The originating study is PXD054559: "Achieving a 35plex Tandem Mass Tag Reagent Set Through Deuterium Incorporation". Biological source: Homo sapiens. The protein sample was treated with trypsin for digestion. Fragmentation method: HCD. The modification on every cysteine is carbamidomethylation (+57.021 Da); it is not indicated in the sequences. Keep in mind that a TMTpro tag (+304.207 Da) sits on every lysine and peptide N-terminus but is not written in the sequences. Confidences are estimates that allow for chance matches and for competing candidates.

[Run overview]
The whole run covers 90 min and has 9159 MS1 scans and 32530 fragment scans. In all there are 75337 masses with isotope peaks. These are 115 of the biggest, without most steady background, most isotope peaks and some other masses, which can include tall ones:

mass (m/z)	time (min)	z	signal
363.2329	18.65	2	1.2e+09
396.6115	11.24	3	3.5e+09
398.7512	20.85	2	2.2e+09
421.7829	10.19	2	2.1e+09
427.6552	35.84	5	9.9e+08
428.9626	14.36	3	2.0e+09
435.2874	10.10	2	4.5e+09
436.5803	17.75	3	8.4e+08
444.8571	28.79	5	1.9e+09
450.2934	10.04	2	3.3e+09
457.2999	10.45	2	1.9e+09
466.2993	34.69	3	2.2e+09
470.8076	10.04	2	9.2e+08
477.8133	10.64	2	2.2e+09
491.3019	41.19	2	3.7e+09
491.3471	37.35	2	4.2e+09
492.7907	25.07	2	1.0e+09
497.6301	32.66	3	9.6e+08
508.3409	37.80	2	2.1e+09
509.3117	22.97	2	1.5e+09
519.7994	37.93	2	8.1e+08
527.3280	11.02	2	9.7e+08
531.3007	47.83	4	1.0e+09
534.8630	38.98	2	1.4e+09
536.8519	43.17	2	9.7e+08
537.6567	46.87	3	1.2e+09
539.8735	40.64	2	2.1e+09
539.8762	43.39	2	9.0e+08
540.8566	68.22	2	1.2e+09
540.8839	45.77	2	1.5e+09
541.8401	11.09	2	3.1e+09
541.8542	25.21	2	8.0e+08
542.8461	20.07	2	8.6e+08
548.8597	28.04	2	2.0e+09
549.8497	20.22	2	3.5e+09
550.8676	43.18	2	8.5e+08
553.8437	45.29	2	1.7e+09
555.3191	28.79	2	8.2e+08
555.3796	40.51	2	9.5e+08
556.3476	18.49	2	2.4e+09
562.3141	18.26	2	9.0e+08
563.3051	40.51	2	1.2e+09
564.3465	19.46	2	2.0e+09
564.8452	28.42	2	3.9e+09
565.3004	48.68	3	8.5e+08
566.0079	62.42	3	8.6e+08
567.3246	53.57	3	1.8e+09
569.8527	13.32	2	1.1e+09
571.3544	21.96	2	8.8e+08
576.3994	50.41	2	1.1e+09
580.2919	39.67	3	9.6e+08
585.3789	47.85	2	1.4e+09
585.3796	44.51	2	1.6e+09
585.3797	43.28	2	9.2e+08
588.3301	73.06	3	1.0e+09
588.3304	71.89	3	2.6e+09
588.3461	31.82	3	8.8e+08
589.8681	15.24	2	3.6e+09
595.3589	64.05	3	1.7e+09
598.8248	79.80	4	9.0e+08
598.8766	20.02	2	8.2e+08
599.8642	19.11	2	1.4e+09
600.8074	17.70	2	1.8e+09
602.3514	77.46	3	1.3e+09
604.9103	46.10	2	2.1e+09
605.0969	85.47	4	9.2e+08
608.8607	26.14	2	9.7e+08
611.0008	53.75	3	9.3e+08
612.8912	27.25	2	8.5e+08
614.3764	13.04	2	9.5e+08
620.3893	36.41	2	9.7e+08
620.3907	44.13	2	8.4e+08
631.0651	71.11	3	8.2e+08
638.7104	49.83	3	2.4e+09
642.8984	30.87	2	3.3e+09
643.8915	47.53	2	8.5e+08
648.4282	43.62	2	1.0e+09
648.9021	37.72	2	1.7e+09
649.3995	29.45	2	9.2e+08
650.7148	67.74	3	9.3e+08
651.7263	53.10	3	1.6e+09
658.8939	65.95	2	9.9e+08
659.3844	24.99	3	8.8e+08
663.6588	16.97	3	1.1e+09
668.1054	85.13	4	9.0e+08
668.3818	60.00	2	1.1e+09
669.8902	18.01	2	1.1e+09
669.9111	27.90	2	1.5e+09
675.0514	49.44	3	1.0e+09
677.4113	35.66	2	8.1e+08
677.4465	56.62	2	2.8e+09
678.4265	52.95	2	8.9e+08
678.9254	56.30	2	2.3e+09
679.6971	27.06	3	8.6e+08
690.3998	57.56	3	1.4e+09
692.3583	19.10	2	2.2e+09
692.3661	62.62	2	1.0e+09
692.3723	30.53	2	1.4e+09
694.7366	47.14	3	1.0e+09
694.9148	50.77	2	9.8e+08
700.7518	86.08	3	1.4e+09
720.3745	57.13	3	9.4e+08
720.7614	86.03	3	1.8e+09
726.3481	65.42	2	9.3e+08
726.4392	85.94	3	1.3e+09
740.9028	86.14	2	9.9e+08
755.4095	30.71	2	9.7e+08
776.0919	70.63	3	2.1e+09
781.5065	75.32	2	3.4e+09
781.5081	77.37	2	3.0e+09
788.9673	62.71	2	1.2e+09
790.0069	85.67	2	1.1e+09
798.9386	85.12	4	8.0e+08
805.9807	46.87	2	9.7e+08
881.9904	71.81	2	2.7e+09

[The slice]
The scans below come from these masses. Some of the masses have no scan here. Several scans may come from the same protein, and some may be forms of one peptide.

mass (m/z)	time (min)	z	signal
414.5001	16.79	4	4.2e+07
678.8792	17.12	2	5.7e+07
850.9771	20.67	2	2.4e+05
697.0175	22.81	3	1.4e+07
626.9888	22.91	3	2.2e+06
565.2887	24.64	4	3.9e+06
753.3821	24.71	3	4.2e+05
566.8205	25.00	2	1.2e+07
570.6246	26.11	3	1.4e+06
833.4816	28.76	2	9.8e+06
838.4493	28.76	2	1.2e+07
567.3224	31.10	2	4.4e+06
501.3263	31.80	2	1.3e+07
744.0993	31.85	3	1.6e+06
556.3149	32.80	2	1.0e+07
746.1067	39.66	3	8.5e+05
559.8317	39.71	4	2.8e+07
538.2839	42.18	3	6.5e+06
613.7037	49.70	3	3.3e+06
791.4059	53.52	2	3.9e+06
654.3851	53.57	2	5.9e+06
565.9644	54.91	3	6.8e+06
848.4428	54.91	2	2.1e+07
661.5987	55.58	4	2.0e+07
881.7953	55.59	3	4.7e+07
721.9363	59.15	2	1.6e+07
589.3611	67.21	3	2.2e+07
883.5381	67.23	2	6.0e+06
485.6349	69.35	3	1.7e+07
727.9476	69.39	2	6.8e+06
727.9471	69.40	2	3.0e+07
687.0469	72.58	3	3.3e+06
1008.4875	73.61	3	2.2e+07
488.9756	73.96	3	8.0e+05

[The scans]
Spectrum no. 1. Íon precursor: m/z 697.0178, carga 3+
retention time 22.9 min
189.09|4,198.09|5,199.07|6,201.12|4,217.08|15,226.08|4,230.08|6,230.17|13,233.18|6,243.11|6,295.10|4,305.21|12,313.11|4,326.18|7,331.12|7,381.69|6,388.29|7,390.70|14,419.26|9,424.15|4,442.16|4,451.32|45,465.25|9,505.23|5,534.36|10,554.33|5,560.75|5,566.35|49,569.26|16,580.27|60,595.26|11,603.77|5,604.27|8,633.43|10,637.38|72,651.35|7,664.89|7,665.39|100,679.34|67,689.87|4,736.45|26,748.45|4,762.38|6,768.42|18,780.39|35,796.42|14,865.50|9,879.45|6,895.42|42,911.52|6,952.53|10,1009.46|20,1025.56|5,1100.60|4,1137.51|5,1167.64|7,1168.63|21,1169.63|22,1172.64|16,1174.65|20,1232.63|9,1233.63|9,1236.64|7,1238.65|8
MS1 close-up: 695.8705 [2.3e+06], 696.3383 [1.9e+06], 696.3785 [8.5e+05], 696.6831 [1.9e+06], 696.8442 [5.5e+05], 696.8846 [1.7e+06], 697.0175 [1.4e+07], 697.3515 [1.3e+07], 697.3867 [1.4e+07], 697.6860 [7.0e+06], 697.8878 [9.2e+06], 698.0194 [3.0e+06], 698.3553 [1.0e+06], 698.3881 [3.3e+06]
What each peak is: {"y1": 451.32, "y2": 566.35, "y3": 637.38, "y4": 736.45, "y5": 865.50, "y6": 952.53, "b1": 465.25, "b2": 580.27, "b3": 679.34, "b4": 780.39, "b5": 895.42, "b6": 1009.46, "b7": 1137.51, "b4-H2O": 762.38, "a3": 651.35, "TD-CO internal": 189.09, "TD-H2O internal": 199.07, "VT internal": 201.12, "TD internal": 217.08, "DN internal": 230.08, "NQ internal": 243.11, "TDN-H2O internal": 313.11, "TDN internal": 331.12, "tag ion": 305.21}
Call: CDVTDNQSEVADK - 0.99
From: Nuclear pore complex protein Nup93 (NUP93, Q8N1F7)

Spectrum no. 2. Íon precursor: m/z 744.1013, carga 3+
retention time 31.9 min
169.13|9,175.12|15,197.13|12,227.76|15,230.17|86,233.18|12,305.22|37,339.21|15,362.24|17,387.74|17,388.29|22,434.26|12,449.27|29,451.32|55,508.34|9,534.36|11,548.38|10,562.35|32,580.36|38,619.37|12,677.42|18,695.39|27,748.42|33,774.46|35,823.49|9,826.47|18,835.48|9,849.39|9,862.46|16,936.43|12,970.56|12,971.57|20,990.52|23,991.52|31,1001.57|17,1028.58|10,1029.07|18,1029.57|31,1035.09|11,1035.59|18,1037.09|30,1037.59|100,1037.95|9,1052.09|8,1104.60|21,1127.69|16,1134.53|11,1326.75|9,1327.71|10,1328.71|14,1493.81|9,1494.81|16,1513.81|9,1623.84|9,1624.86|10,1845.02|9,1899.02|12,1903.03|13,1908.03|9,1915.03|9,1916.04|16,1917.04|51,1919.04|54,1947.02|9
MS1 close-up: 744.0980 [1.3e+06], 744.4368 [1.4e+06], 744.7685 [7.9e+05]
What each peak is: {"y1": 451.32, "y2": 580.36, "y3": 695.39, "y4": 1127.69, "b1": 362.24, "b2": 449.27, "b3": 562.35, "b4": 619.37, "b5": 748.42, "b6": 862.46, "b7": 990.52, "a3": 534.36, "tag ion": 305.22}
Call: GSIGENQIKDEK - 0.99
From: Isoform 4 of Caldesmon (CALD1, Q05682-4)

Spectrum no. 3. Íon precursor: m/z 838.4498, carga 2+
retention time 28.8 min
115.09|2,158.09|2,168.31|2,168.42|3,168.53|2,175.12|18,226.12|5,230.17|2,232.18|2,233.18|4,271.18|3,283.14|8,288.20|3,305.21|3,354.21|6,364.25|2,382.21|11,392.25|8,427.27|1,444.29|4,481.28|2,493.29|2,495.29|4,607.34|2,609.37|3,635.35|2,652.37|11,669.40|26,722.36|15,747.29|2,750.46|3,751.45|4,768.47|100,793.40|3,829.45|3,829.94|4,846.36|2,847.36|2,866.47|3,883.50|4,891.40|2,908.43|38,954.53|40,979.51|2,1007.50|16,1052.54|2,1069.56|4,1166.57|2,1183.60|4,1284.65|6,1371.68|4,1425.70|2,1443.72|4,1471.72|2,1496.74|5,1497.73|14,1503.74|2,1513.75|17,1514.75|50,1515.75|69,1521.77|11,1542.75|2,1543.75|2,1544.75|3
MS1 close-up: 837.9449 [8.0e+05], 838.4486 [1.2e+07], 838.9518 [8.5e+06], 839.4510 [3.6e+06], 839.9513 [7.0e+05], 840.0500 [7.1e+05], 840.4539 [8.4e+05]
What each peak is: {"y1": 175.12, "y2": 288.20, "y4": 444.29, "y6": 669.40, "y7": 768.47, "y8": 883.50, "y9": 954.53, "y10": 1069.56, "y11": 1183.60, "y12": 1284.65, "b1": 392.25, "b2": 493.29, "b3": 607.34, "b4": 722.36, "b5": 793.40, "b6": 908.43, "b7": 1007.50, "y1-NH3": 158.09, "y2-NH3": 271.18, "y4-NH3": 427.27, "y6-NH3": 652.37, "y7-NH3": 751.45, "y8-NH3": 866.47, "y10-NH3": 1052.54, "y11-NH3": 1166.57, "b6-NH3": 891.40, "b11-NH3": 1371.68, "a1": 364.25, "precursor-H2O^2": 829.45, "precursor-NH3^2": 829.94, "PQ internal": 226.12, "PQG internal": 283.14, "VPQG internal": 382.21, "PQGVI internal": 495.29, "tag ion": 305.21}
Call: STNDADVPQGVIR - 0.99
From: Rho GTPase-activating protein 18 (ARHGAP18, Q8N392)

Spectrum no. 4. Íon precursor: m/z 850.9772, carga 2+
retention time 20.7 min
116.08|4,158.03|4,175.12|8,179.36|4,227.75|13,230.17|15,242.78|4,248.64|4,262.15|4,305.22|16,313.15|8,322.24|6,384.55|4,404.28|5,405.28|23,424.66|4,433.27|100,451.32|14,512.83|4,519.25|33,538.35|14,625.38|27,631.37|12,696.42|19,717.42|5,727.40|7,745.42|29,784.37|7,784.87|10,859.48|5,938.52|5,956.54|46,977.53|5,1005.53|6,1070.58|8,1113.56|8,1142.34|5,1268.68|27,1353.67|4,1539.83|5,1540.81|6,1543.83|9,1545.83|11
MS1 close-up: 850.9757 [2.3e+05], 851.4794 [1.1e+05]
What each peak is: {"y1": 451.32, "y2": 538.35, "y3": 625.38, "y4": 696.42, "y5": 859.48, "y6": 956.54, "y7": 1070.58, "y9": 1268.68, "b1": 433.27, "b3": 631.37, "b4": 745.42, "b6": 1005.53, "y6-H2O": 938.52, "b4-H2O": 727.40, "a1": 405.28, "a4": 717.42, "a6": 977.53, "PTN internal": 313.15, "tag ion": 305.22}
Call: QPTNPYASSK - 0.99
From: dTDP-D-glucose 4,6-dehydratase (TGDS, O95455)

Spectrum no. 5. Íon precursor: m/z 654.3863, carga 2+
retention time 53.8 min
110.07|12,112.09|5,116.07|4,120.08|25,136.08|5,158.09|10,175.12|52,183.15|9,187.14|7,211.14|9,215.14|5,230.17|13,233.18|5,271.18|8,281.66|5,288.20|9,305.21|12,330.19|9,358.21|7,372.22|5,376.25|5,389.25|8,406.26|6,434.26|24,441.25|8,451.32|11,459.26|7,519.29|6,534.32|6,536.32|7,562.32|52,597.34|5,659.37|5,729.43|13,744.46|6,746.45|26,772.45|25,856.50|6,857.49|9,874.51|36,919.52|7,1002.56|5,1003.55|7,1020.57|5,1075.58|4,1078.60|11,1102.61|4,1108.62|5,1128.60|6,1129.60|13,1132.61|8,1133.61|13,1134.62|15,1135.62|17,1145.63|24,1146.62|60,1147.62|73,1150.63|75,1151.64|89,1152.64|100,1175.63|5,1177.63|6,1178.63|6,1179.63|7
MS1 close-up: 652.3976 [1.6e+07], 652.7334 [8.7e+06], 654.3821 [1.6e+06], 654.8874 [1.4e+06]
What each peak is: {"y1": 175.12, "y2": 288.20, "y3": 389.25, "y4": 536.32, "y6": 746.45, "y7": 874.51, "b1": 434.26, "b2": 562.32, "b3": 659.37, "b4": 772.45, "b5": 919.52, "b6": 1020.57, "y1-NH3": 158.09, "y2-NH3": 271.18, "y3-NH3": 372.22, "y4-NH3": 519.29, "y6-NH3": 729.43, "y7-H2O": 856.50, "y7-NH3": 857.49, "b6-H2O": 1002.56, "a1": 406.26, "a2": 534.32, "a4": 744.46, "PLF internal": 358.21, "PLFT internal": 459.26, "imm R-NH3": 112.09, "imm F": 120.08, "tag ion": 305.21, "b6-H2O iso1": 1003.55}
Call: EQPLFTLR - 0.99
From: Akirin-2 (AKIRIN2, Q53H80)

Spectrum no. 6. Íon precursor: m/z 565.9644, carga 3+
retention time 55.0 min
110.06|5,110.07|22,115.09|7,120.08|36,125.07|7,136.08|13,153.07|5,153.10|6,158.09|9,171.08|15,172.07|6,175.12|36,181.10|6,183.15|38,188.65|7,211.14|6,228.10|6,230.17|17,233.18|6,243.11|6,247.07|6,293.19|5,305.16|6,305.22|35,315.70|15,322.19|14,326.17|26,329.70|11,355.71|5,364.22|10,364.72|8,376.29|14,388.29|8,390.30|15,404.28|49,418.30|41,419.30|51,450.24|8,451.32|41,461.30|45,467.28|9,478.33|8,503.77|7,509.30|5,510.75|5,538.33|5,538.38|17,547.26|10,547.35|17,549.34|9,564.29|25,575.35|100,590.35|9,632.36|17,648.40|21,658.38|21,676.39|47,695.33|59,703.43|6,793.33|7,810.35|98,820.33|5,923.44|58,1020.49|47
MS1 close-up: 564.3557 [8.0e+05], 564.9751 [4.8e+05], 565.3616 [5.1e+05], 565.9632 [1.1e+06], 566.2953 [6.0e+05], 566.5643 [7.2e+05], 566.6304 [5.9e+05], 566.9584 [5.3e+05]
What each peak is: {"y1": 175.12, "y2": 322.19, "y3": 450.24, "y4": 564.29, "y5": 695.33, "y6": 810.35, "y7": 923.44, "y8": 1020.49, "y8^2": 510.75, "b1": 404.28, "b2": 461.30, "b3": 575.35, "b4": 676.39, "y1-NH3": 158.09, "y2-NH3": 305.16, "y4-NH3": 547.26, "y6-NH3": 793.33, "b4-H2O": 658.38, "a1": 376.29, "a3": 547.35, "a4": 648.40, "GN internal": 172.07, "PL-CO internal": 183.15, "PL internal": 211.14, "NQ internal": 243.11, "DM internal": 247.07, "PLD internal": 326.17, "imm F": 120.08, "tag ion": 305.22}
Call: VGNTPLDMNQFR - 0.99
From: Peroxisomal carnitine O-octanoyltransferase (CROT, Q9UKG9)

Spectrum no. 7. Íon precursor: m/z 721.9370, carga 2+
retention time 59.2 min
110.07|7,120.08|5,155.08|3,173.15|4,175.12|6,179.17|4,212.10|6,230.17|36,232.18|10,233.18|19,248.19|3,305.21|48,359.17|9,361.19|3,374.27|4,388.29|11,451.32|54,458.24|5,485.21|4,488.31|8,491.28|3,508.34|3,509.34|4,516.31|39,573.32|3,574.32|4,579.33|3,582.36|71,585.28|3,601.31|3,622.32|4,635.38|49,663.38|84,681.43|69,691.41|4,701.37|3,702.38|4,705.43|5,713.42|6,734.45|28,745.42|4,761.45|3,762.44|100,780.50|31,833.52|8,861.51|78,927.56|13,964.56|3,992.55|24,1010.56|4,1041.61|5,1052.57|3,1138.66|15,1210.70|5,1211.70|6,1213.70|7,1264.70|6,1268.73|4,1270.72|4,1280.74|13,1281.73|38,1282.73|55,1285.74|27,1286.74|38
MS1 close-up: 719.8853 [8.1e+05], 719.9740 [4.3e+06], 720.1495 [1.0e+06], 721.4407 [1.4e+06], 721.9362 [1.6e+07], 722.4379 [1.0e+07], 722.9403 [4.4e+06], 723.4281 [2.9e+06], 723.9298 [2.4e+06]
What each peak is: {"y1": 451.32, "y2": 582.36, "y3": 681.43, "y4": 780.50, "y5": 927.56, "y6": 1041.61, "b2": 516.31, "b3": 663.38, "b4": 762.44, "b5": 861.51, "b6": 992.55, "b4-NH3": 745.42, "a1": 374.27, "a2": 488.31, "a3": 635.38, "a4": 734.45, "a5": 833.52, "a6": 964.56, "precursor-NH3^2": 713.42, "NFV internal": 361.19, "imm F": 120.08, "tag ion": 305.21}
Call: PNFVVMK - 0.99
From: N-alpha-acetyltransferase 35, NatC auxiliary subunit (NAA35, Q5VZE5)

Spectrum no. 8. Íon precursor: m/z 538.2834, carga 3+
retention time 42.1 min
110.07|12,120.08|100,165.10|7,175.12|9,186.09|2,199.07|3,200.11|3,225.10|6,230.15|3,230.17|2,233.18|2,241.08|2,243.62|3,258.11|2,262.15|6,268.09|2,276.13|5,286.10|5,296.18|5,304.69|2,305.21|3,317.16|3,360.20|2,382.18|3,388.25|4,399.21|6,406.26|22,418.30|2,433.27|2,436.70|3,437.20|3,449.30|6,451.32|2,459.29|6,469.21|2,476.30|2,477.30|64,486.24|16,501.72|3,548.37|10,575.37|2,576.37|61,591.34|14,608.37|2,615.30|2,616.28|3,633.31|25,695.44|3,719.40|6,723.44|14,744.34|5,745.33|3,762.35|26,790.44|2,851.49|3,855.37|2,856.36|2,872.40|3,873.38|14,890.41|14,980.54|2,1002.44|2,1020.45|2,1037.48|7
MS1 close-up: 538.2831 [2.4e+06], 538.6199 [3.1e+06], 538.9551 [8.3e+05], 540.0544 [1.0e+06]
What each peak is: {"y1": 175.12, "y2": 262.15, "y3": 399.21, "y3^2": 200.11, "y4": 486.24, "y4^2": 243.62, "y5": 633.31, "y5^2": 317.16, "y6": 762.35, "y7": 890.41, "y8": 1037.48, "b1": 406.26, "b2": 477.30, "b3": 576.37, "b4": 723.44, "b5": 851.49, "b6": 980.54, "y3-NH3": 382.18, "y4-NH3": 469.21, "y5-H2O": 615.30, "y5-NH3": 616.28, "y6-H2O": 744.34, "y6-NH3": 745.33, "y7-H2O": 872.40, "y7-NH3": 873.38, "y7-H2O^2": 436.70, "y7-NH3^2": 437.20, "y8-NH3": 1020.45, "b2-H2O": 459.29, "a2": 449.30, "a3": 548.37, "a4": 695.44, "SH internal": 225.10, "QE internal": 258.11, "FQ internal": 276.13, "imm H": 110.07, "imm F": 120.08, "tag ion": 305.21}
Call: TAVFQEFSHSR - 0.99
From: ATP-dependent DNA helicase DDX31 (DDX31, Q9H8H2)

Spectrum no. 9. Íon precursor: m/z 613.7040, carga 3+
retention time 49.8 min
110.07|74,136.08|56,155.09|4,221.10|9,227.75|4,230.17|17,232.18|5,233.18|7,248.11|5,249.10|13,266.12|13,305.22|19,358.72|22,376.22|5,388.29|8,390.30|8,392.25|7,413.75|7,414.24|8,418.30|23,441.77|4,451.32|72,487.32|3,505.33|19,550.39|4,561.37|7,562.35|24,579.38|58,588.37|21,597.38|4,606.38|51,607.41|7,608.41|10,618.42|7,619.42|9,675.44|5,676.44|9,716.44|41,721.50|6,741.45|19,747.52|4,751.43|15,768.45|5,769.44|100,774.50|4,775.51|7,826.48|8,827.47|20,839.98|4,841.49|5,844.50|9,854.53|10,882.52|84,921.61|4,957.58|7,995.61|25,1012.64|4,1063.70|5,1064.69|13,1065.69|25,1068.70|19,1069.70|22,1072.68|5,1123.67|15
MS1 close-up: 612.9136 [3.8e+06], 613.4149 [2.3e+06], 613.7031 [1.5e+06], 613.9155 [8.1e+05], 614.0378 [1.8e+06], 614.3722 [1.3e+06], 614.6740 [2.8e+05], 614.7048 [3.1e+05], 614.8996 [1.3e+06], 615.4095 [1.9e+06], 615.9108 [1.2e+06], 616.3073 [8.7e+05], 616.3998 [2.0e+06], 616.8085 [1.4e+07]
What each peak is: {"y1": 451.32, "y2": 579.38, "y3": 716.44, "y3^2": 358.72, "y4": 844.50, "y5": 957.58, "b1": 418.30, "b2": 505.33, "b3": 606.38, "b4": 769.44, "b5": 882.52, "b6": 995.61, "b7": 1123.67, "y2-H2O": 561.37, "y2-NH3": 562.35, "y4-H2O": 826.48, "y4-NH3": 827.47, "y4-NH3^2": 414.24, "b2-H2O": 487.32, "b3-H2O": 588.37, "b4-H2O": 751.43, "a1": 390.30, "a4": 741.45, "a5": 854.53, "QH internal": 266.12, "imm H": 110.07, "imm Y": 136.08, "tag ion": 305.22}
Call: LSTYLIQHQK - 0.99
From: Zinc finger protein 189 (ZNF189, O75820)

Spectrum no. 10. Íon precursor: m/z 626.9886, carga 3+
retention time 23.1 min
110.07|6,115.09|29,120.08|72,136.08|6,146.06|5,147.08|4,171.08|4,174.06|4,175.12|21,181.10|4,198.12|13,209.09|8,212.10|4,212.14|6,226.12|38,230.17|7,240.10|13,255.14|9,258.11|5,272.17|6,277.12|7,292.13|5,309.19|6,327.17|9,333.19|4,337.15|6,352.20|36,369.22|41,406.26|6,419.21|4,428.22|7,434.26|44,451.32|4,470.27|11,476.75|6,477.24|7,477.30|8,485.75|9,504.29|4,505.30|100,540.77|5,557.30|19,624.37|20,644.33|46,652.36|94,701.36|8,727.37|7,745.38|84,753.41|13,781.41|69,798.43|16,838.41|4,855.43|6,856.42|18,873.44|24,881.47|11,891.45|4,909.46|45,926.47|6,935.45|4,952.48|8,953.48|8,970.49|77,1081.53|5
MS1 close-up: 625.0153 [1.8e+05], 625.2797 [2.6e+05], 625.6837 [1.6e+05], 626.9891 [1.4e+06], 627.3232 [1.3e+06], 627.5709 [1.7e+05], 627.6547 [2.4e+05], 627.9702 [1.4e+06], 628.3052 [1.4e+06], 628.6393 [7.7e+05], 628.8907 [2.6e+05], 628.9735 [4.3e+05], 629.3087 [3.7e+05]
What each peak is: {"y1": 175.12, "y2": 272.17, "y3": 369.22, "y4": 470.27, "y5": 557.30, "y6": 644.33, "y7": 745.38, "y8": 873.44, "y9": 970.49, "y9^2": 485.75, "b1": 434.26, "b2": 505.30, "b3": 652.36, "b4": 781.41, "b5": 909.46, "y2-NH3": 255.14, "y3-NH3": 352.20, "y7-H2O": 727.37, "y8-H2O": 855.43, "y8-NH3": 856.42, "y8-H2O^2": 428.22, "y9-H2O": 952.48, "y9-H2O^2": 476.75, "y9-NH3^2": 477.24, "y10-NH3": 1081.53, "y10-H2O^2": 540.77, "b5-H2O": 891.45, "a1": 406.26, "a2": 477.30, "a3": 624.37, "a4": 753.41, "a5": 881.47, "QP-CO internal": 198.12, "QP internal": 226.12, "EQ-H2O internal": 240.10, "EQ internal": 258.11, "FE internal": 277.12, "PQT internal": 327.17, "imm F": 120.08, "y9-H2O iso1": 953.48}
Call: EAFEQPQTSSTPPR - 0.99
From: Dual specificity mitogen-activated protein kinase kinase 6 (MAP2K6, P52564)

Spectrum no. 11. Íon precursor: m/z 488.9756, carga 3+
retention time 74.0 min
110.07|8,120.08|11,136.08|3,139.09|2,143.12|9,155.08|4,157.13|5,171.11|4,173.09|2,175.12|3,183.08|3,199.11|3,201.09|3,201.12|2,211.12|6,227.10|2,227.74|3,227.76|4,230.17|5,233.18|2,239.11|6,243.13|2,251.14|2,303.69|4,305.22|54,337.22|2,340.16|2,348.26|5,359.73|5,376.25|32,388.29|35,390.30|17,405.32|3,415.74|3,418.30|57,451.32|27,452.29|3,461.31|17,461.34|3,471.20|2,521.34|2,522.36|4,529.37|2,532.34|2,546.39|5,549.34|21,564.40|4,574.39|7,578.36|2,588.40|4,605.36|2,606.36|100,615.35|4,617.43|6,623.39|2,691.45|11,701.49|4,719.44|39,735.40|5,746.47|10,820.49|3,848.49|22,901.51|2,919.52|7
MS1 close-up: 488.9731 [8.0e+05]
What each peak is: -
Call: no confident match

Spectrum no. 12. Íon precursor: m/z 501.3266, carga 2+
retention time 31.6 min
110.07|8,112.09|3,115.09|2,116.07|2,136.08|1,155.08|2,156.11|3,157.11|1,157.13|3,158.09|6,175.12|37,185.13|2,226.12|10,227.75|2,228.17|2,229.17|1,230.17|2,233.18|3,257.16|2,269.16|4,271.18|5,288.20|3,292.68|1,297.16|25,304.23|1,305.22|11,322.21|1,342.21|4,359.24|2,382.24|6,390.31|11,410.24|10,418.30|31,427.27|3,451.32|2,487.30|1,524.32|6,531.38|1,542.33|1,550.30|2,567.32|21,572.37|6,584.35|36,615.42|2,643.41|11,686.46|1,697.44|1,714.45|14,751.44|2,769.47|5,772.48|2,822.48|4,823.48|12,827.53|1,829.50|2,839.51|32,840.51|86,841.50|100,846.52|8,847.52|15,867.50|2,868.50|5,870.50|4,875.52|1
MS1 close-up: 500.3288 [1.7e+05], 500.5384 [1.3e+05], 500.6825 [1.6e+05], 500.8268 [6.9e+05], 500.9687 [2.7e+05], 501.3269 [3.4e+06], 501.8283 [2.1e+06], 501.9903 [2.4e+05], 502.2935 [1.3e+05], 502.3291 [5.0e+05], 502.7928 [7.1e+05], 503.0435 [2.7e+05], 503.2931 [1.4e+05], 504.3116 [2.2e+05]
What each peak is: {"y1": 175.12, "y2": 288.20, "y3": 359.24, "y5": 487.30, "y6": 584.35, "y6^2": 292.68, "b1": 418.30, "b3": 572.37, "b4": 643.41, "b5": 714.45, "b6": 827.53, "y1-H2O": 157.11, "y1-NH3": 158.09, "y2-NH3": 271.18, "y3-NH3": 342.21, "y6-NH3": 567.32, "a1": 390.31, "a4": 615.42, "PGA internal": 226.12, "PGAA internal": 297.16, "PGAAI internal": 410.24, "imm R-NH3": 112.09, "tag ion": 305.22}
Call: IPGAAIR - 0.98
From: Rho GTPase-activating protein 18 (ARHGAP18, Q8N392)

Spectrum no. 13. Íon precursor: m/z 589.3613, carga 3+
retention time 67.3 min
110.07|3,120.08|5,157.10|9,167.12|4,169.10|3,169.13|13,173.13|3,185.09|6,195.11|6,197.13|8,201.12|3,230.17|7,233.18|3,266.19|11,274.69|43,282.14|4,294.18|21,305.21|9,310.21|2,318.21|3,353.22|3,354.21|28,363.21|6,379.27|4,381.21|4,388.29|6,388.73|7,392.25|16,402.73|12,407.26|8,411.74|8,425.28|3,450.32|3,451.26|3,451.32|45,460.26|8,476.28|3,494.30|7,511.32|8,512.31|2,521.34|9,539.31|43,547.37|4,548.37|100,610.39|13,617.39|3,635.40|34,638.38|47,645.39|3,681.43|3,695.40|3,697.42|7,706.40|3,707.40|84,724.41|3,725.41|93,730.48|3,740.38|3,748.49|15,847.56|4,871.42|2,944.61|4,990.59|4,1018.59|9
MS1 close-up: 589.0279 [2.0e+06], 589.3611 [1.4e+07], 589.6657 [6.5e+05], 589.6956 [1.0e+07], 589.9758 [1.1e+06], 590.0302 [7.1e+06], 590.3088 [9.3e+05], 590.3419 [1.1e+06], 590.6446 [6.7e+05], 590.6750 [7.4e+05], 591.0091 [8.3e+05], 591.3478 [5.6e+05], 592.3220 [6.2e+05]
What each peak is: {"y1": 451.32, "y2": 548.37, "y2^2": 274.69, "y3": 635.40, "y3^2": 318.21, "y4": 748.49, "y5": 847.56, "y6": 944.61, "b1": 392.25, "b2": 539.31, "b3": 638.38, "b4": 725.41, "b7": 1018.59, "y3-H2O": 617.39, "y4-H2O": 730.48, "b4-H2O": 707.40, "a2": 511.32, "a3": 610.39, "a4": 697.42, "a7": 990.59, "SP-CO internal": 157.10, "PP-CO internal": 167.12, "PV-CO internal": 169.13, "LS-CO internal": 173.13, "SP internal": 185.09, "PP internal": 195.11, "PV internal": 197.13, "LS internal": 201.12, "SPP internal": 282.14, "PPV internal": 294.18, "PVL internal": 310.21, "VSPP internal": 381.21, "PPVL internal": 407.26, "PPVLS internal": 494.30, "imm F": 120.08, "tag ion": 305.21}
Call: SFVSPPVLSPK - 0.99
From: N-alpha-acetyltransferase 35, NatC auxiliary subunit (NAA35, Q5VZE5)

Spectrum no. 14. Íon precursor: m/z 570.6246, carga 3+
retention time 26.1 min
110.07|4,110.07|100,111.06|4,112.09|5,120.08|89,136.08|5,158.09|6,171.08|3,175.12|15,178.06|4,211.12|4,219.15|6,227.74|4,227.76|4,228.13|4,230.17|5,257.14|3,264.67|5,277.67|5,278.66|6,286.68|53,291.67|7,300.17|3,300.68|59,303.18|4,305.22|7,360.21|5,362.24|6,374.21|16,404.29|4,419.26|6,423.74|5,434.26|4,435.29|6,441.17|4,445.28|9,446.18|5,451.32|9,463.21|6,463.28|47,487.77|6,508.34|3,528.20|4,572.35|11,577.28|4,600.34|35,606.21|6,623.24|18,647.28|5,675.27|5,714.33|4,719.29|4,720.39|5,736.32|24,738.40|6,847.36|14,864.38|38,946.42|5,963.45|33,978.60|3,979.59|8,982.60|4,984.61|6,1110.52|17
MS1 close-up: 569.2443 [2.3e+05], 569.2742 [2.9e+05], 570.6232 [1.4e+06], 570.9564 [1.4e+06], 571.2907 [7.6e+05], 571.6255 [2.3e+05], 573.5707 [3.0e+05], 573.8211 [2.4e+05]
What each peak is: {"y1": 175.12, "y2": 303.18, "y3": 463.21, "y4": 623.24, "y5": 736.32, "y6": 864.38, "y7": 963.45, "y8": 1110.52, "b1": 362.24, "b2": 463.28, "b3": 600.34, "b3^2": 300.68, "b4^2": 374.21, "b5^2": 423.74, "b6^2": 487.77, "y1-NH3": 158.09, "y3-NH3": 446.18, "y4-NH3": 606.21, "y5-NH3": 719.29, "y6-NH3": 847.36, "y7-NH3": 946.42, "b2-H2O": 445.28, "b3-H2O^2": 291.67, "a2": 435.29, "a3": 572.35, "VQ internal": 228.13, "imm H": 110.07, "imm R-NH3": 112.09, "imm F": 120.08, "tag ion": 305.22}
Call: GTHFVQLCCQR - 0.99
From: Methylcrotonoyl-CoA carboxylase beta chain, mitochondrial (MCCC2, Q9HCC0)

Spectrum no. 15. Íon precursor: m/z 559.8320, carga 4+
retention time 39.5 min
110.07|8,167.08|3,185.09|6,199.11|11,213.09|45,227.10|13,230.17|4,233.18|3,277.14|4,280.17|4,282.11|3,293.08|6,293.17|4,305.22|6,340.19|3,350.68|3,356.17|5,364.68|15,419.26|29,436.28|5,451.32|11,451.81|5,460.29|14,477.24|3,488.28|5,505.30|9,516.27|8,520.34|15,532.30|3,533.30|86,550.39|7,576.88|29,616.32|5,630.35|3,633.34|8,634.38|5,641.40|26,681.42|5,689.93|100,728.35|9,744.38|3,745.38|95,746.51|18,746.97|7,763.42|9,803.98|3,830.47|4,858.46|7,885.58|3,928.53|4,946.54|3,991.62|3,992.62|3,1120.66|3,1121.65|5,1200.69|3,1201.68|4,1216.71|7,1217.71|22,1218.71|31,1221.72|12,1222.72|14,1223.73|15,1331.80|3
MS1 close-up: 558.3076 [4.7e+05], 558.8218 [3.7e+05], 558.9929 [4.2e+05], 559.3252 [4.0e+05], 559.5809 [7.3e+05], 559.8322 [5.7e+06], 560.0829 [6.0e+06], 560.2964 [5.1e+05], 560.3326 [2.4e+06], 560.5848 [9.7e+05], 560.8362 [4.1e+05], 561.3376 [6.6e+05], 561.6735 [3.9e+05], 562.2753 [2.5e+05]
What each peak is: {"y1": 451.32, "y2": 550.39, "y4": 746.51, "y5^2": 451.81, "y6^2": 520.34, "y7^2": 576.88, "y8^2": 641.40, "y9^2": 689.93, "y9^3": 460.29, "y11^2": 803.98, "b1": 419.26, "b2": 533.30, "b3": 630.35, "b4": 745.38, "b5": 858.46, "y5-NH3": 885.58, "y9-NH3^2": 681.42, "b2-NH3": 516.27, "b4-NH3": 728.35, "a2": 505.30, "a5": 830.47, "PD-CO internal": 185.09, "PE-CO internal": 199.11, "PD internal": 213.09, "PE internal": 227.10, "IPE internal": 340.19, "PELH internal": 477.24, "PELHR internal": 633.34, "imm H": 110.07, "tag ion": 305.22}
Call: NNPDIPELHRPVVK - 0.99
From: ATP-dependent DNA helicase DDX31 (DDX31, Q9H8H2)

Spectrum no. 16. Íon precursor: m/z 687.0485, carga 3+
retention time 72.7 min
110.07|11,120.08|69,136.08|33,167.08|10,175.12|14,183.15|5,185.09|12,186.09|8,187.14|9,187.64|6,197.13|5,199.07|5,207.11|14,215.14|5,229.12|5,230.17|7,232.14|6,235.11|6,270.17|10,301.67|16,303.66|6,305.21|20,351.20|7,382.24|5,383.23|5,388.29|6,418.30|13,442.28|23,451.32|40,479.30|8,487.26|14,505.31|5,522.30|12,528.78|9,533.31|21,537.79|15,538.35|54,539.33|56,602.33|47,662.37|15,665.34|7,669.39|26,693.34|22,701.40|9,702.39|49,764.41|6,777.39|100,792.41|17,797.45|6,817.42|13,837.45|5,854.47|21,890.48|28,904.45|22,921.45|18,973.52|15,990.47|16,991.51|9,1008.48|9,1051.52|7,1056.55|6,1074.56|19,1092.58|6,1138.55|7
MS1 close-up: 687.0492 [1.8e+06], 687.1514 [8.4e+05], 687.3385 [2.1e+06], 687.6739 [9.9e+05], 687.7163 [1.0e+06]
What each peak is: {"y1": 451.32, "y2": 538.35, "y3": 669.39, "y4": 797.45, "y5": 854.47, "b1": 418.30, "b3": 662.37, "b4": 777.39, "b5": 890.48, "b7": 1092.58, "y5-NH3": 837.45, "b6-H2O": 973.52, "b7-H2O": 1074.56, "tag ion": 305.21}
Call: LDEDLTTLGQMSK - 0.99
From: Rho guanine nucleotide exchange factor 17 (ARHGEF17, Q96PE2)

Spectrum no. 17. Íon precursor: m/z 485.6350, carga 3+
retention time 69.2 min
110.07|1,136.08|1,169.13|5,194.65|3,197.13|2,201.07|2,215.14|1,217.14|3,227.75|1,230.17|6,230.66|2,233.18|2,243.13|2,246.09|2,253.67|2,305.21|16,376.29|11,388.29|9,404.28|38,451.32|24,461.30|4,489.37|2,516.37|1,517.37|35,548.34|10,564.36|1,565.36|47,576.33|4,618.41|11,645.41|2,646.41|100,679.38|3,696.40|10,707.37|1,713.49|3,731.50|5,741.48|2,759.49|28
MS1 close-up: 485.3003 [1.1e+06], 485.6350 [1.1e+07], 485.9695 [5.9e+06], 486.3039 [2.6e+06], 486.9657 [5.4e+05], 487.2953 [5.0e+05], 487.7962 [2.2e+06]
What each peak is: {"y1": 451.32, "y2": 565.36, "y3": 696.40, "b1": 404.28, "b2": 517.37, "b3": 646.41, "b4": 759.49, "y2-NH3": 548.34, "y3-NH3": 679.38, "b4-H2O": 741.48, "a1": 376.29, "a2": 489.37, "a3": 618.41, "a4": 731.50, "LE-CO internal": 215.14, "LE internal": 243.13, "MN internal": 246.09, "tag ion": 305.21}
Call: VLELMNK - 0.99
From: Nuclear pore complex protein Nup93 (NUP93, Q8N1F7)

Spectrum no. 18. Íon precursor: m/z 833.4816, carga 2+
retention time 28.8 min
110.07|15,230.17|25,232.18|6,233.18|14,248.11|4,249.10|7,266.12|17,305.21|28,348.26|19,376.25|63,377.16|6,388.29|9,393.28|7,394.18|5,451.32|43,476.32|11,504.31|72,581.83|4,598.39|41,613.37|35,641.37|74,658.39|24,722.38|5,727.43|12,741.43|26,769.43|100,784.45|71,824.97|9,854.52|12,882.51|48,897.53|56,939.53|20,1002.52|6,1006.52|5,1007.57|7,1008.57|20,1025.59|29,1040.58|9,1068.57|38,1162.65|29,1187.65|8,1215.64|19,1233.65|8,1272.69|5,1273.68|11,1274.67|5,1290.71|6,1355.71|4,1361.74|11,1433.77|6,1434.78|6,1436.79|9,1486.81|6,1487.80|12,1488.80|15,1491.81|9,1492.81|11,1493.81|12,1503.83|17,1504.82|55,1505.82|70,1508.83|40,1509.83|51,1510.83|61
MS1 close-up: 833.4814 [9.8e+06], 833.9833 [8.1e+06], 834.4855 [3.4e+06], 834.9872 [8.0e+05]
What each peak is: {"y1": 451.32, "y2": 598.39, "y3": 727.43, "y4": 784.45, "y5": 897.53, "y6": 1025.59, "y7": 1162.65, "y7^2": 581.83, "y8": 1290.71, "b1": 376.25, "b2": 504.31, "b3": 641.37, "b4": 769.43, "b5": 882.51, "b6": 939.53, "b7": 1068.57, "b8": 1215.64, "y6-NH3": 1008.57, "y8-H2O": 1272.69, "y8-NH3": 1273.68, "a1": 348.26, "a2": 476.32, "a3": 613.37, "a4": 741.43, "a5": 854.52, "a7": 1040.58, "a8": 1187.65, "precursor-NH3^2": 824.97, "QH internal": 266.12, "QHQ internal": 394.18, "imm H": 110.07, "tag ion": 305.21}
Call: AQHQLGEFK - 0.99
From: Nuclear pore complex protein Nup93 (NUP93, Q8N1F7)

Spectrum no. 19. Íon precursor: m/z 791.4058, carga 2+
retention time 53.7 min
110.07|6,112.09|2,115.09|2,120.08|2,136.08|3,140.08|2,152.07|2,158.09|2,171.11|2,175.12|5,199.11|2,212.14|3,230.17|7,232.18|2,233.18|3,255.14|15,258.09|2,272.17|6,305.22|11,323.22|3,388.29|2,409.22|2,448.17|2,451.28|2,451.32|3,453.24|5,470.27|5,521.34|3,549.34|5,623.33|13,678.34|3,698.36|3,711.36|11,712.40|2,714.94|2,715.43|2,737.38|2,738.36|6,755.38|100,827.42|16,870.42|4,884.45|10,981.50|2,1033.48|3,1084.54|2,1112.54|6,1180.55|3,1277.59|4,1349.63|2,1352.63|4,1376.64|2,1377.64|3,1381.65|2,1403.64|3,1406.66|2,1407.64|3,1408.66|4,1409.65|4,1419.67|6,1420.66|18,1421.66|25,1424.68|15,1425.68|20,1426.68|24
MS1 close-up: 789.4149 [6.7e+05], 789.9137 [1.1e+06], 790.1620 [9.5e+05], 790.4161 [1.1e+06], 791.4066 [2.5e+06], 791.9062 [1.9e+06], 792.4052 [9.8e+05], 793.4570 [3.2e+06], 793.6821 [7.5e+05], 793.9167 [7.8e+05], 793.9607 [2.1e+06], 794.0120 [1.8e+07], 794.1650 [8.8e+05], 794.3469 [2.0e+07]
What each peak is: {"y1": 175.12, "y2": 272.17, "y4": 470.27, "y6": 698.36, "y7": 755.38, "y8": 870.42, "y9": 1033.48, "y10": 1180.55, "b2": 549.34, "b3": 712.40, "b4": 827.42, "b5": 884.45, "b6": 981.50, "b7": 1112.54, "y1-NH3": 158.09, "y2-NH3": 255.14, "y4-NH3": 453.24, "y7-H2O": 737.38, "y7-NH3": 738.36, "a2": 521.34, "a7": 1084.54, "PT-CO internal": 171.11, "PT internal": 199.11, "imm R-NH3": 112.09, "imm F": 120.08, "imm Y": 136.08, "tag ion": 305.22}
Call: PFYDGPMPTPR - 0.99
From: WD repeat and HMG-box DNA-binding protein 1 (WDHD1, O75717)

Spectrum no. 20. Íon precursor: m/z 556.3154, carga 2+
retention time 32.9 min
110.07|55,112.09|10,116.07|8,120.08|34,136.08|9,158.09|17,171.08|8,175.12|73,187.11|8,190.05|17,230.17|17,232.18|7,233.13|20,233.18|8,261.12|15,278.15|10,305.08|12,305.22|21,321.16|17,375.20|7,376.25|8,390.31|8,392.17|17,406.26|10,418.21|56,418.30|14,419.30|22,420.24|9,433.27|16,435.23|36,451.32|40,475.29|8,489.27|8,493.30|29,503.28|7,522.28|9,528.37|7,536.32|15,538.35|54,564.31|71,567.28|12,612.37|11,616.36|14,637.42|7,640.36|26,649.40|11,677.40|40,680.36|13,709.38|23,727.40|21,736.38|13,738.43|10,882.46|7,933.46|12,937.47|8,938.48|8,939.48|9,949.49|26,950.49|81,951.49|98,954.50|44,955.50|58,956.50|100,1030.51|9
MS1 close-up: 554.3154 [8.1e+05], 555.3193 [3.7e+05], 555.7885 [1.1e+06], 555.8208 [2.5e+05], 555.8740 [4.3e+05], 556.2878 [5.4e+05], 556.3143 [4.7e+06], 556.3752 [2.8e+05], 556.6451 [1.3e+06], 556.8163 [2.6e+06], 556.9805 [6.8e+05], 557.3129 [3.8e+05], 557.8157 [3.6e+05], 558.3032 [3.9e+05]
What each peak is: {"y1": 175.12, "y3": 435.23, "y6": 736.38, "b1": 376.25, "b2": 433.27, "b3": 564.31, "b4": 677.40, "y1-NH3": 158.09, "y2-NH3": 321.16, "y3-NH3": 418.21, "a3": 536.32, "a4": 649.40, "imm R-NH3": 112.09, "imm Y": 136.08, "tag ion": 305.22}
Call: AGMIPYR - 0.95
From: Nuclear pore complex protein Nup93 (NUP93, Q8N1F7)

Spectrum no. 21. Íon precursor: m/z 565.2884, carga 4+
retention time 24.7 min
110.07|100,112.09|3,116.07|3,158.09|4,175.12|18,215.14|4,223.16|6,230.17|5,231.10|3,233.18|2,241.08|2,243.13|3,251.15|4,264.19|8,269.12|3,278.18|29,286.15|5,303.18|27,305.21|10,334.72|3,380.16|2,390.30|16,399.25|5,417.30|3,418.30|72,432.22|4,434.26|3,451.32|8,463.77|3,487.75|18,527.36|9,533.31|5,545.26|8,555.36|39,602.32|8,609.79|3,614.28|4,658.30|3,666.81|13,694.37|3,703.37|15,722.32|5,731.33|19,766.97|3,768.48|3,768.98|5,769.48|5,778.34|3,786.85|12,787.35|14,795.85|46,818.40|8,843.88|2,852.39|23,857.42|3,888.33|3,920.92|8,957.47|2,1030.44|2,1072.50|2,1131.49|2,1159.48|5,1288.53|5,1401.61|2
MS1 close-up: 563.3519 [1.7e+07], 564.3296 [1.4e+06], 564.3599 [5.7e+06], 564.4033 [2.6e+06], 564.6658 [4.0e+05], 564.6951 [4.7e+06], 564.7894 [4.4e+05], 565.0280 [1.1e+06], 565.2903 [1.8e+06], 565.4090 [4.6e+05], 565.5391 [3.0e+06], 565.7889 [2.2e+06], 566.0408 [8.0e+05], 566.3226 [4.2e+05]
What each peak is: {"y1": 175.12, "y2": 303.18, "y3": 432.22, "y5": 602.32, "y6": 703.37, "y7": 818.40, "y8^2": 487.75, "y9^2": 545.26, "y10^2": 609.79, "y11^2": 666.81, "y12^2": 731.33, "y13^2": 795.85, "y14^2": 852.39, "y15^2": 920.92, "y15^3": 614.28, "b1": 418.30, "b2": 555.36, "b2^2": 278.18, "b3^2": 334.72, "b4^2": 399.25, "b5^2": 463.77, "b12^2": 857.42, "y1-NH3": 158.09, "y2-NH3": 286.15, "y8-NH3": 957.47, "y9-NH3": 1072.50, "y11-NH3^2": 658.30, "y12-H2O^2": 722.32, "y13-H2O^2": 786.85, "y14-NH3^2": 843.88, "a1": 390.30, "a2": 527.36, "IE-CO internal": 215.14, "HI-CO internal": 223.16, "IE internal": 243.13, "HI internal": 251.15, "imm H": 110.07, "imm R-NH3": 112.09, "tag ion": 305.21, "y13-H2O^2 iso1": 787.35}
Call: IHIEENEDRDTGLEQR - 0.99
From: Tetratricopeptide repeat protein 17 (TTC17, Q96AE7)

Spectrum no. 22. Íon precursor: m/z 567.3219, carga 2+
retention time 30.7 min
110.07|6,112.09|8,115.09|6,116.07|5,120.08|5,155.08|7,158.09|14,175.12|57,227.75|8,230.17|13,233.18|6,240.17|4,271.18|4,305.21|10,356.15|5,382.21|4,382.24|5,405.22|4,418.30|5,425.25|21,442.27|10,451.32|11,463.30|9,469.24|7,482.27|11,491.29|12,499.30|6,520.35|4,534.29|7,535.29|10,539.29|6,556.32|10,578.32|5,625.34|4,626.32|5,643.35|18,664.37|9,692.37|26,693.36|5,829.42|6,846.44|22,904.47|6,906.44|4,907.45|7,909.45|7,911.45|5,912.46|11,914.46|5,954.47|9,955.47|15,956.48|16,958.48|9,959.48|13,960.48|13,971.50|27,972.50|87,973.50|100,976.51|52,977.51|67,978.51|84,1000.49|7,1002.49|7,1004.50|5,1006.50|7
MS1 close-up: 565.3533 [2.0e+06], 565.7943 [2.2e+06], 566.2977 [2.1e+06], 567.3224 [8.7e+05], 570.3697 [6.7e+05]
What each peak is: {"y1": 175.12, "y4": 442.27, "y5": 499.30, "y6": 556.32, "y7": 643.35, "b1": 491.29, "b2": 578.32, "b4": 692.37, "b6": 846.44, "y1-NH3": 158.09, "y2-NH3": 271.18, "y4-NH3": 425.25, "y5-NH3": 482.27, "y6-NH3": 539.29, "y7-H2O": 625.34, "y7-NH3": 626.32, "a1": 463.30, "a4": 664.37, "imm R-NH3": 112.09, "tag ion": 305.21}
Call: WSGGPGLR - 0.99
From: Rho guanine nucleotide exchange factor 17 (ARHGEF17, Q96PE2)

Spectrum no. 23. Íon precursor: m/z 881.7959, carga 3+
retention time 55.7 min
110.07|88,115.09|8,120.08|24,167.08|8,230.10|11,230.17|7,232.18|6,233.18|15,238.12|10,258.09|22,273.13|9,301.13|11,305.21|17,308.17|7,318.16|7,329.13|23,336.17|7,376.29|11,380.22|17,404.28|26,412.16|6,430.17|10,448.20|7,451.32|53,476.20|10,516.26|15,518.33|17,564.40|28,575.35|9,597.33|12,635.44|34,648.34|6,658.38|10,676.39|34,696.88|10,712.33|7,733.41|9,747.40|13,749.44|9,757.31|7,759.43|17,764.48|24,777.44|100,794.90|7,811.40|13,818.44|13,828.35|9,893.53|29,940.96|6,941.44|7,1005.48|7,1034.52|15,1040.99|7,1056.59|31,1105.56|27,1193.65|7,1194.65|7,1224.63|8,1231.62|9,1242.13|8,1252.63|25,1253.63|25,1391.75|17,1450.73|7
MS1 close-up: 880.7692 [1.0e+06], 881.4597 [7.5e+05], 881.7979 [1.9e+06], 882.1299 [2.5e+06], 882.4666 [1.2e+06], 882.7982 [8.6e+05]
What each peak is: {"y1": 451.32, "y2": 564.40, "y3": 635.44, "y4": 764.48, "y5": 893.53, "y6": 1056.59, "y7": 1193.65, "y7^2": 597.33, "y9": 1391.75, "b1": 404.28, "b2": 518.33, "b3": 575.35, "b4": 676.39, "b5": 777.44, "b7": 1034.52, "b8": 1105.56, "b9": 1252.63, "b11": 1450.73, "b4-H2O": 658.38, "b5-H2O": 759.43, "a1": 376.29, "a5": 749.44, "a9": 1224.63, "PC-CO internal": 230.10, "PC internal": 258.09, "HY-CO internal": 273.13, "HY internal": 301.13, "PTH-H2O internal": 318.16, "PCA internal": 329.13, "PTH internal": 336.17, "HYE-H2O internal": 412.16, "HYE internal": 430.17, "PCAF internal": 476.20, "PTHYEE internal": 757.31, "imm H": 110.07, "imm F": 120.08, "tag ion": 305.21, "y7 iso1": 1194.65, "b9 iso1": 1253.63}
Call: VNGTTPCAFPTHYEEALK - 0.99
From: Melanoma-associated antigen B2 (MAGEB2, O15479)

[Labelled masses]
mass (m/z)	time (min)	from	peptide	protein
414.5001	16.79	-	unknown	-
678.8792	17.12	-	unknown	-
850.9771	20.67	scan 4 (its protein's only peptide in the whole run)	QPTNPYASSK	TGDS (rests on one peptide)
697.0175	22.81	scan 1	CDVTDNQSEVADK	NUP93
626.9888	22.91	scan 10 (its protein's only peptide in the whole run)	EAFEQPQTSSTPPR	MAP2K6 (rests on one peptide)
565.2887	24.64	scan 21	IHIEENEDRDTGLEQR	TTC17
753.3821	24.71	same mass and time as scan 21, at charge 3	IHIEENEDRDTGLEQR	TTC17
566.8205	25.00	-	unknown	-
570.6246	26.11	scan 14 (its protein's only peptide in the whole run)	GTHFVQLCCQR	MCCC2 (rests on one peptide)
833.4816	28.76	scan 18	AQHQLGEFK	NUP93
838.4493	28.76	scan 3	STNDADVPQGVIR	ARHGAP18
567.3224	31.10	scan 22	WSGGPGLR	ARHGEF17
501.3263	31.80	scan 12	IPGAAIR	ARHGAP18
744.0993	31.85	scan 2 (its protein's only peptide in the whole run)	GSIGENQIKDEK	CALD1 (rests on one peptide)
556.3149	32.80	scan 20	AGMIPYR	NUP93
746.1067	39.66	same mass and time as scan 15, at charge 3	NNPDIPELHRPVVK	DDX31
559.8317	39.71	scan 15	NNPDIPELHRPVVK	DDX31
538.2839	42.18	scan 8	TAVFQEFSHSR	DDX31
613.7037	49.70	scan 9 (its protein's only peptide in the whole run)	LSTYLIQHQK	ZNF189 (rests on one peptide)
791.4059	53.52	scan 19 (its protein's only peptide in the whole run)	PFYDGPMPTPR	WDHD1 (rests on one peptide)
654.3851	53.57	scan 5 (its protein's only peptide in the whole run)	EQPLFTLR	AKIRIN2 (rests on one peptide)
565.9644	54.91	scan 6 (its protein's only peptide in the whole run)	VGNTPLDMNQFR	CROT (rests on one peptide)
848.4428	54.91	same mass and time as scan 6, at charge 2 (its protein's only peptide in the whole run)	VGNTPLDMNQFR	CROT (rests on one peptide)
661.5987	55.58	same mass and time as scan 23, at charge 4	VNGTTPCAFPTHYEEALK	MAGEB2
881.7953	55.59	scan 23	VNGTTPCAFPTHYEEALK	MAGEB2
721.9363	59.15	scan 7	PNFVVMK	NAA35
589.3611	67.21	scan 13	SFVSPPVLSPK	NAA35
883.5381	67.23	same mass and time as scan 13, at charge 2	SFVSPPVLSPK	NAA35
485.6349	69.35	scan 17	VLELMNK	NUP93
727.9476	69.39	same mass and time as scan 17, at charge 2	VLELMNK	NUP93
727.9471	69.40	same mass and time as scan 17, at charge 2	VLELMNK	NUP93
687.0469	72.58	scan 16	LDEDLTTLGQMSK	ARHGEF17
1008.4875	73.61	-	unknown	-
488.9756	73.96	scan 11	unknown	-

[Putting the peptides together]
- Scans 1, 17, 18 and 20: 4 peptides of Nuclear pore complex protein Nup93 (NUP93, Q8N1F7). These scans cover residues 341-349, 397-409, 638-644 and 796-802 of its 819 residues.
- Scans 3 and 12: 2 peptides of Rho GTPase-activating protein 18 (ARHGAP18, Q8N392). These scans cover residues 366-372 and 568-580 of its 663 residues.
- Scans 7 and 13: 2 peptides of N-alpha-acetyltransferase 35, NatC auxiliary subunit (NAA35, Q5VZE5). These scans cover residues 398-408 and 689-695 of its 725 residues.
- Scans 8 and 15: 2 peptides of ATP-dependent DNA helicase DDX31 (DDX31, Q9H8H2). These scans cover residues 207-220 and 568-578 of its 851 residues.
- Scans 16 and 22: 2 peptides of Rho guanine nucleotide exchange factor 17 (ARHGEF17, Q96PE2). These scans cover residues 22-29 and 1380-1392 of its 2063 residues.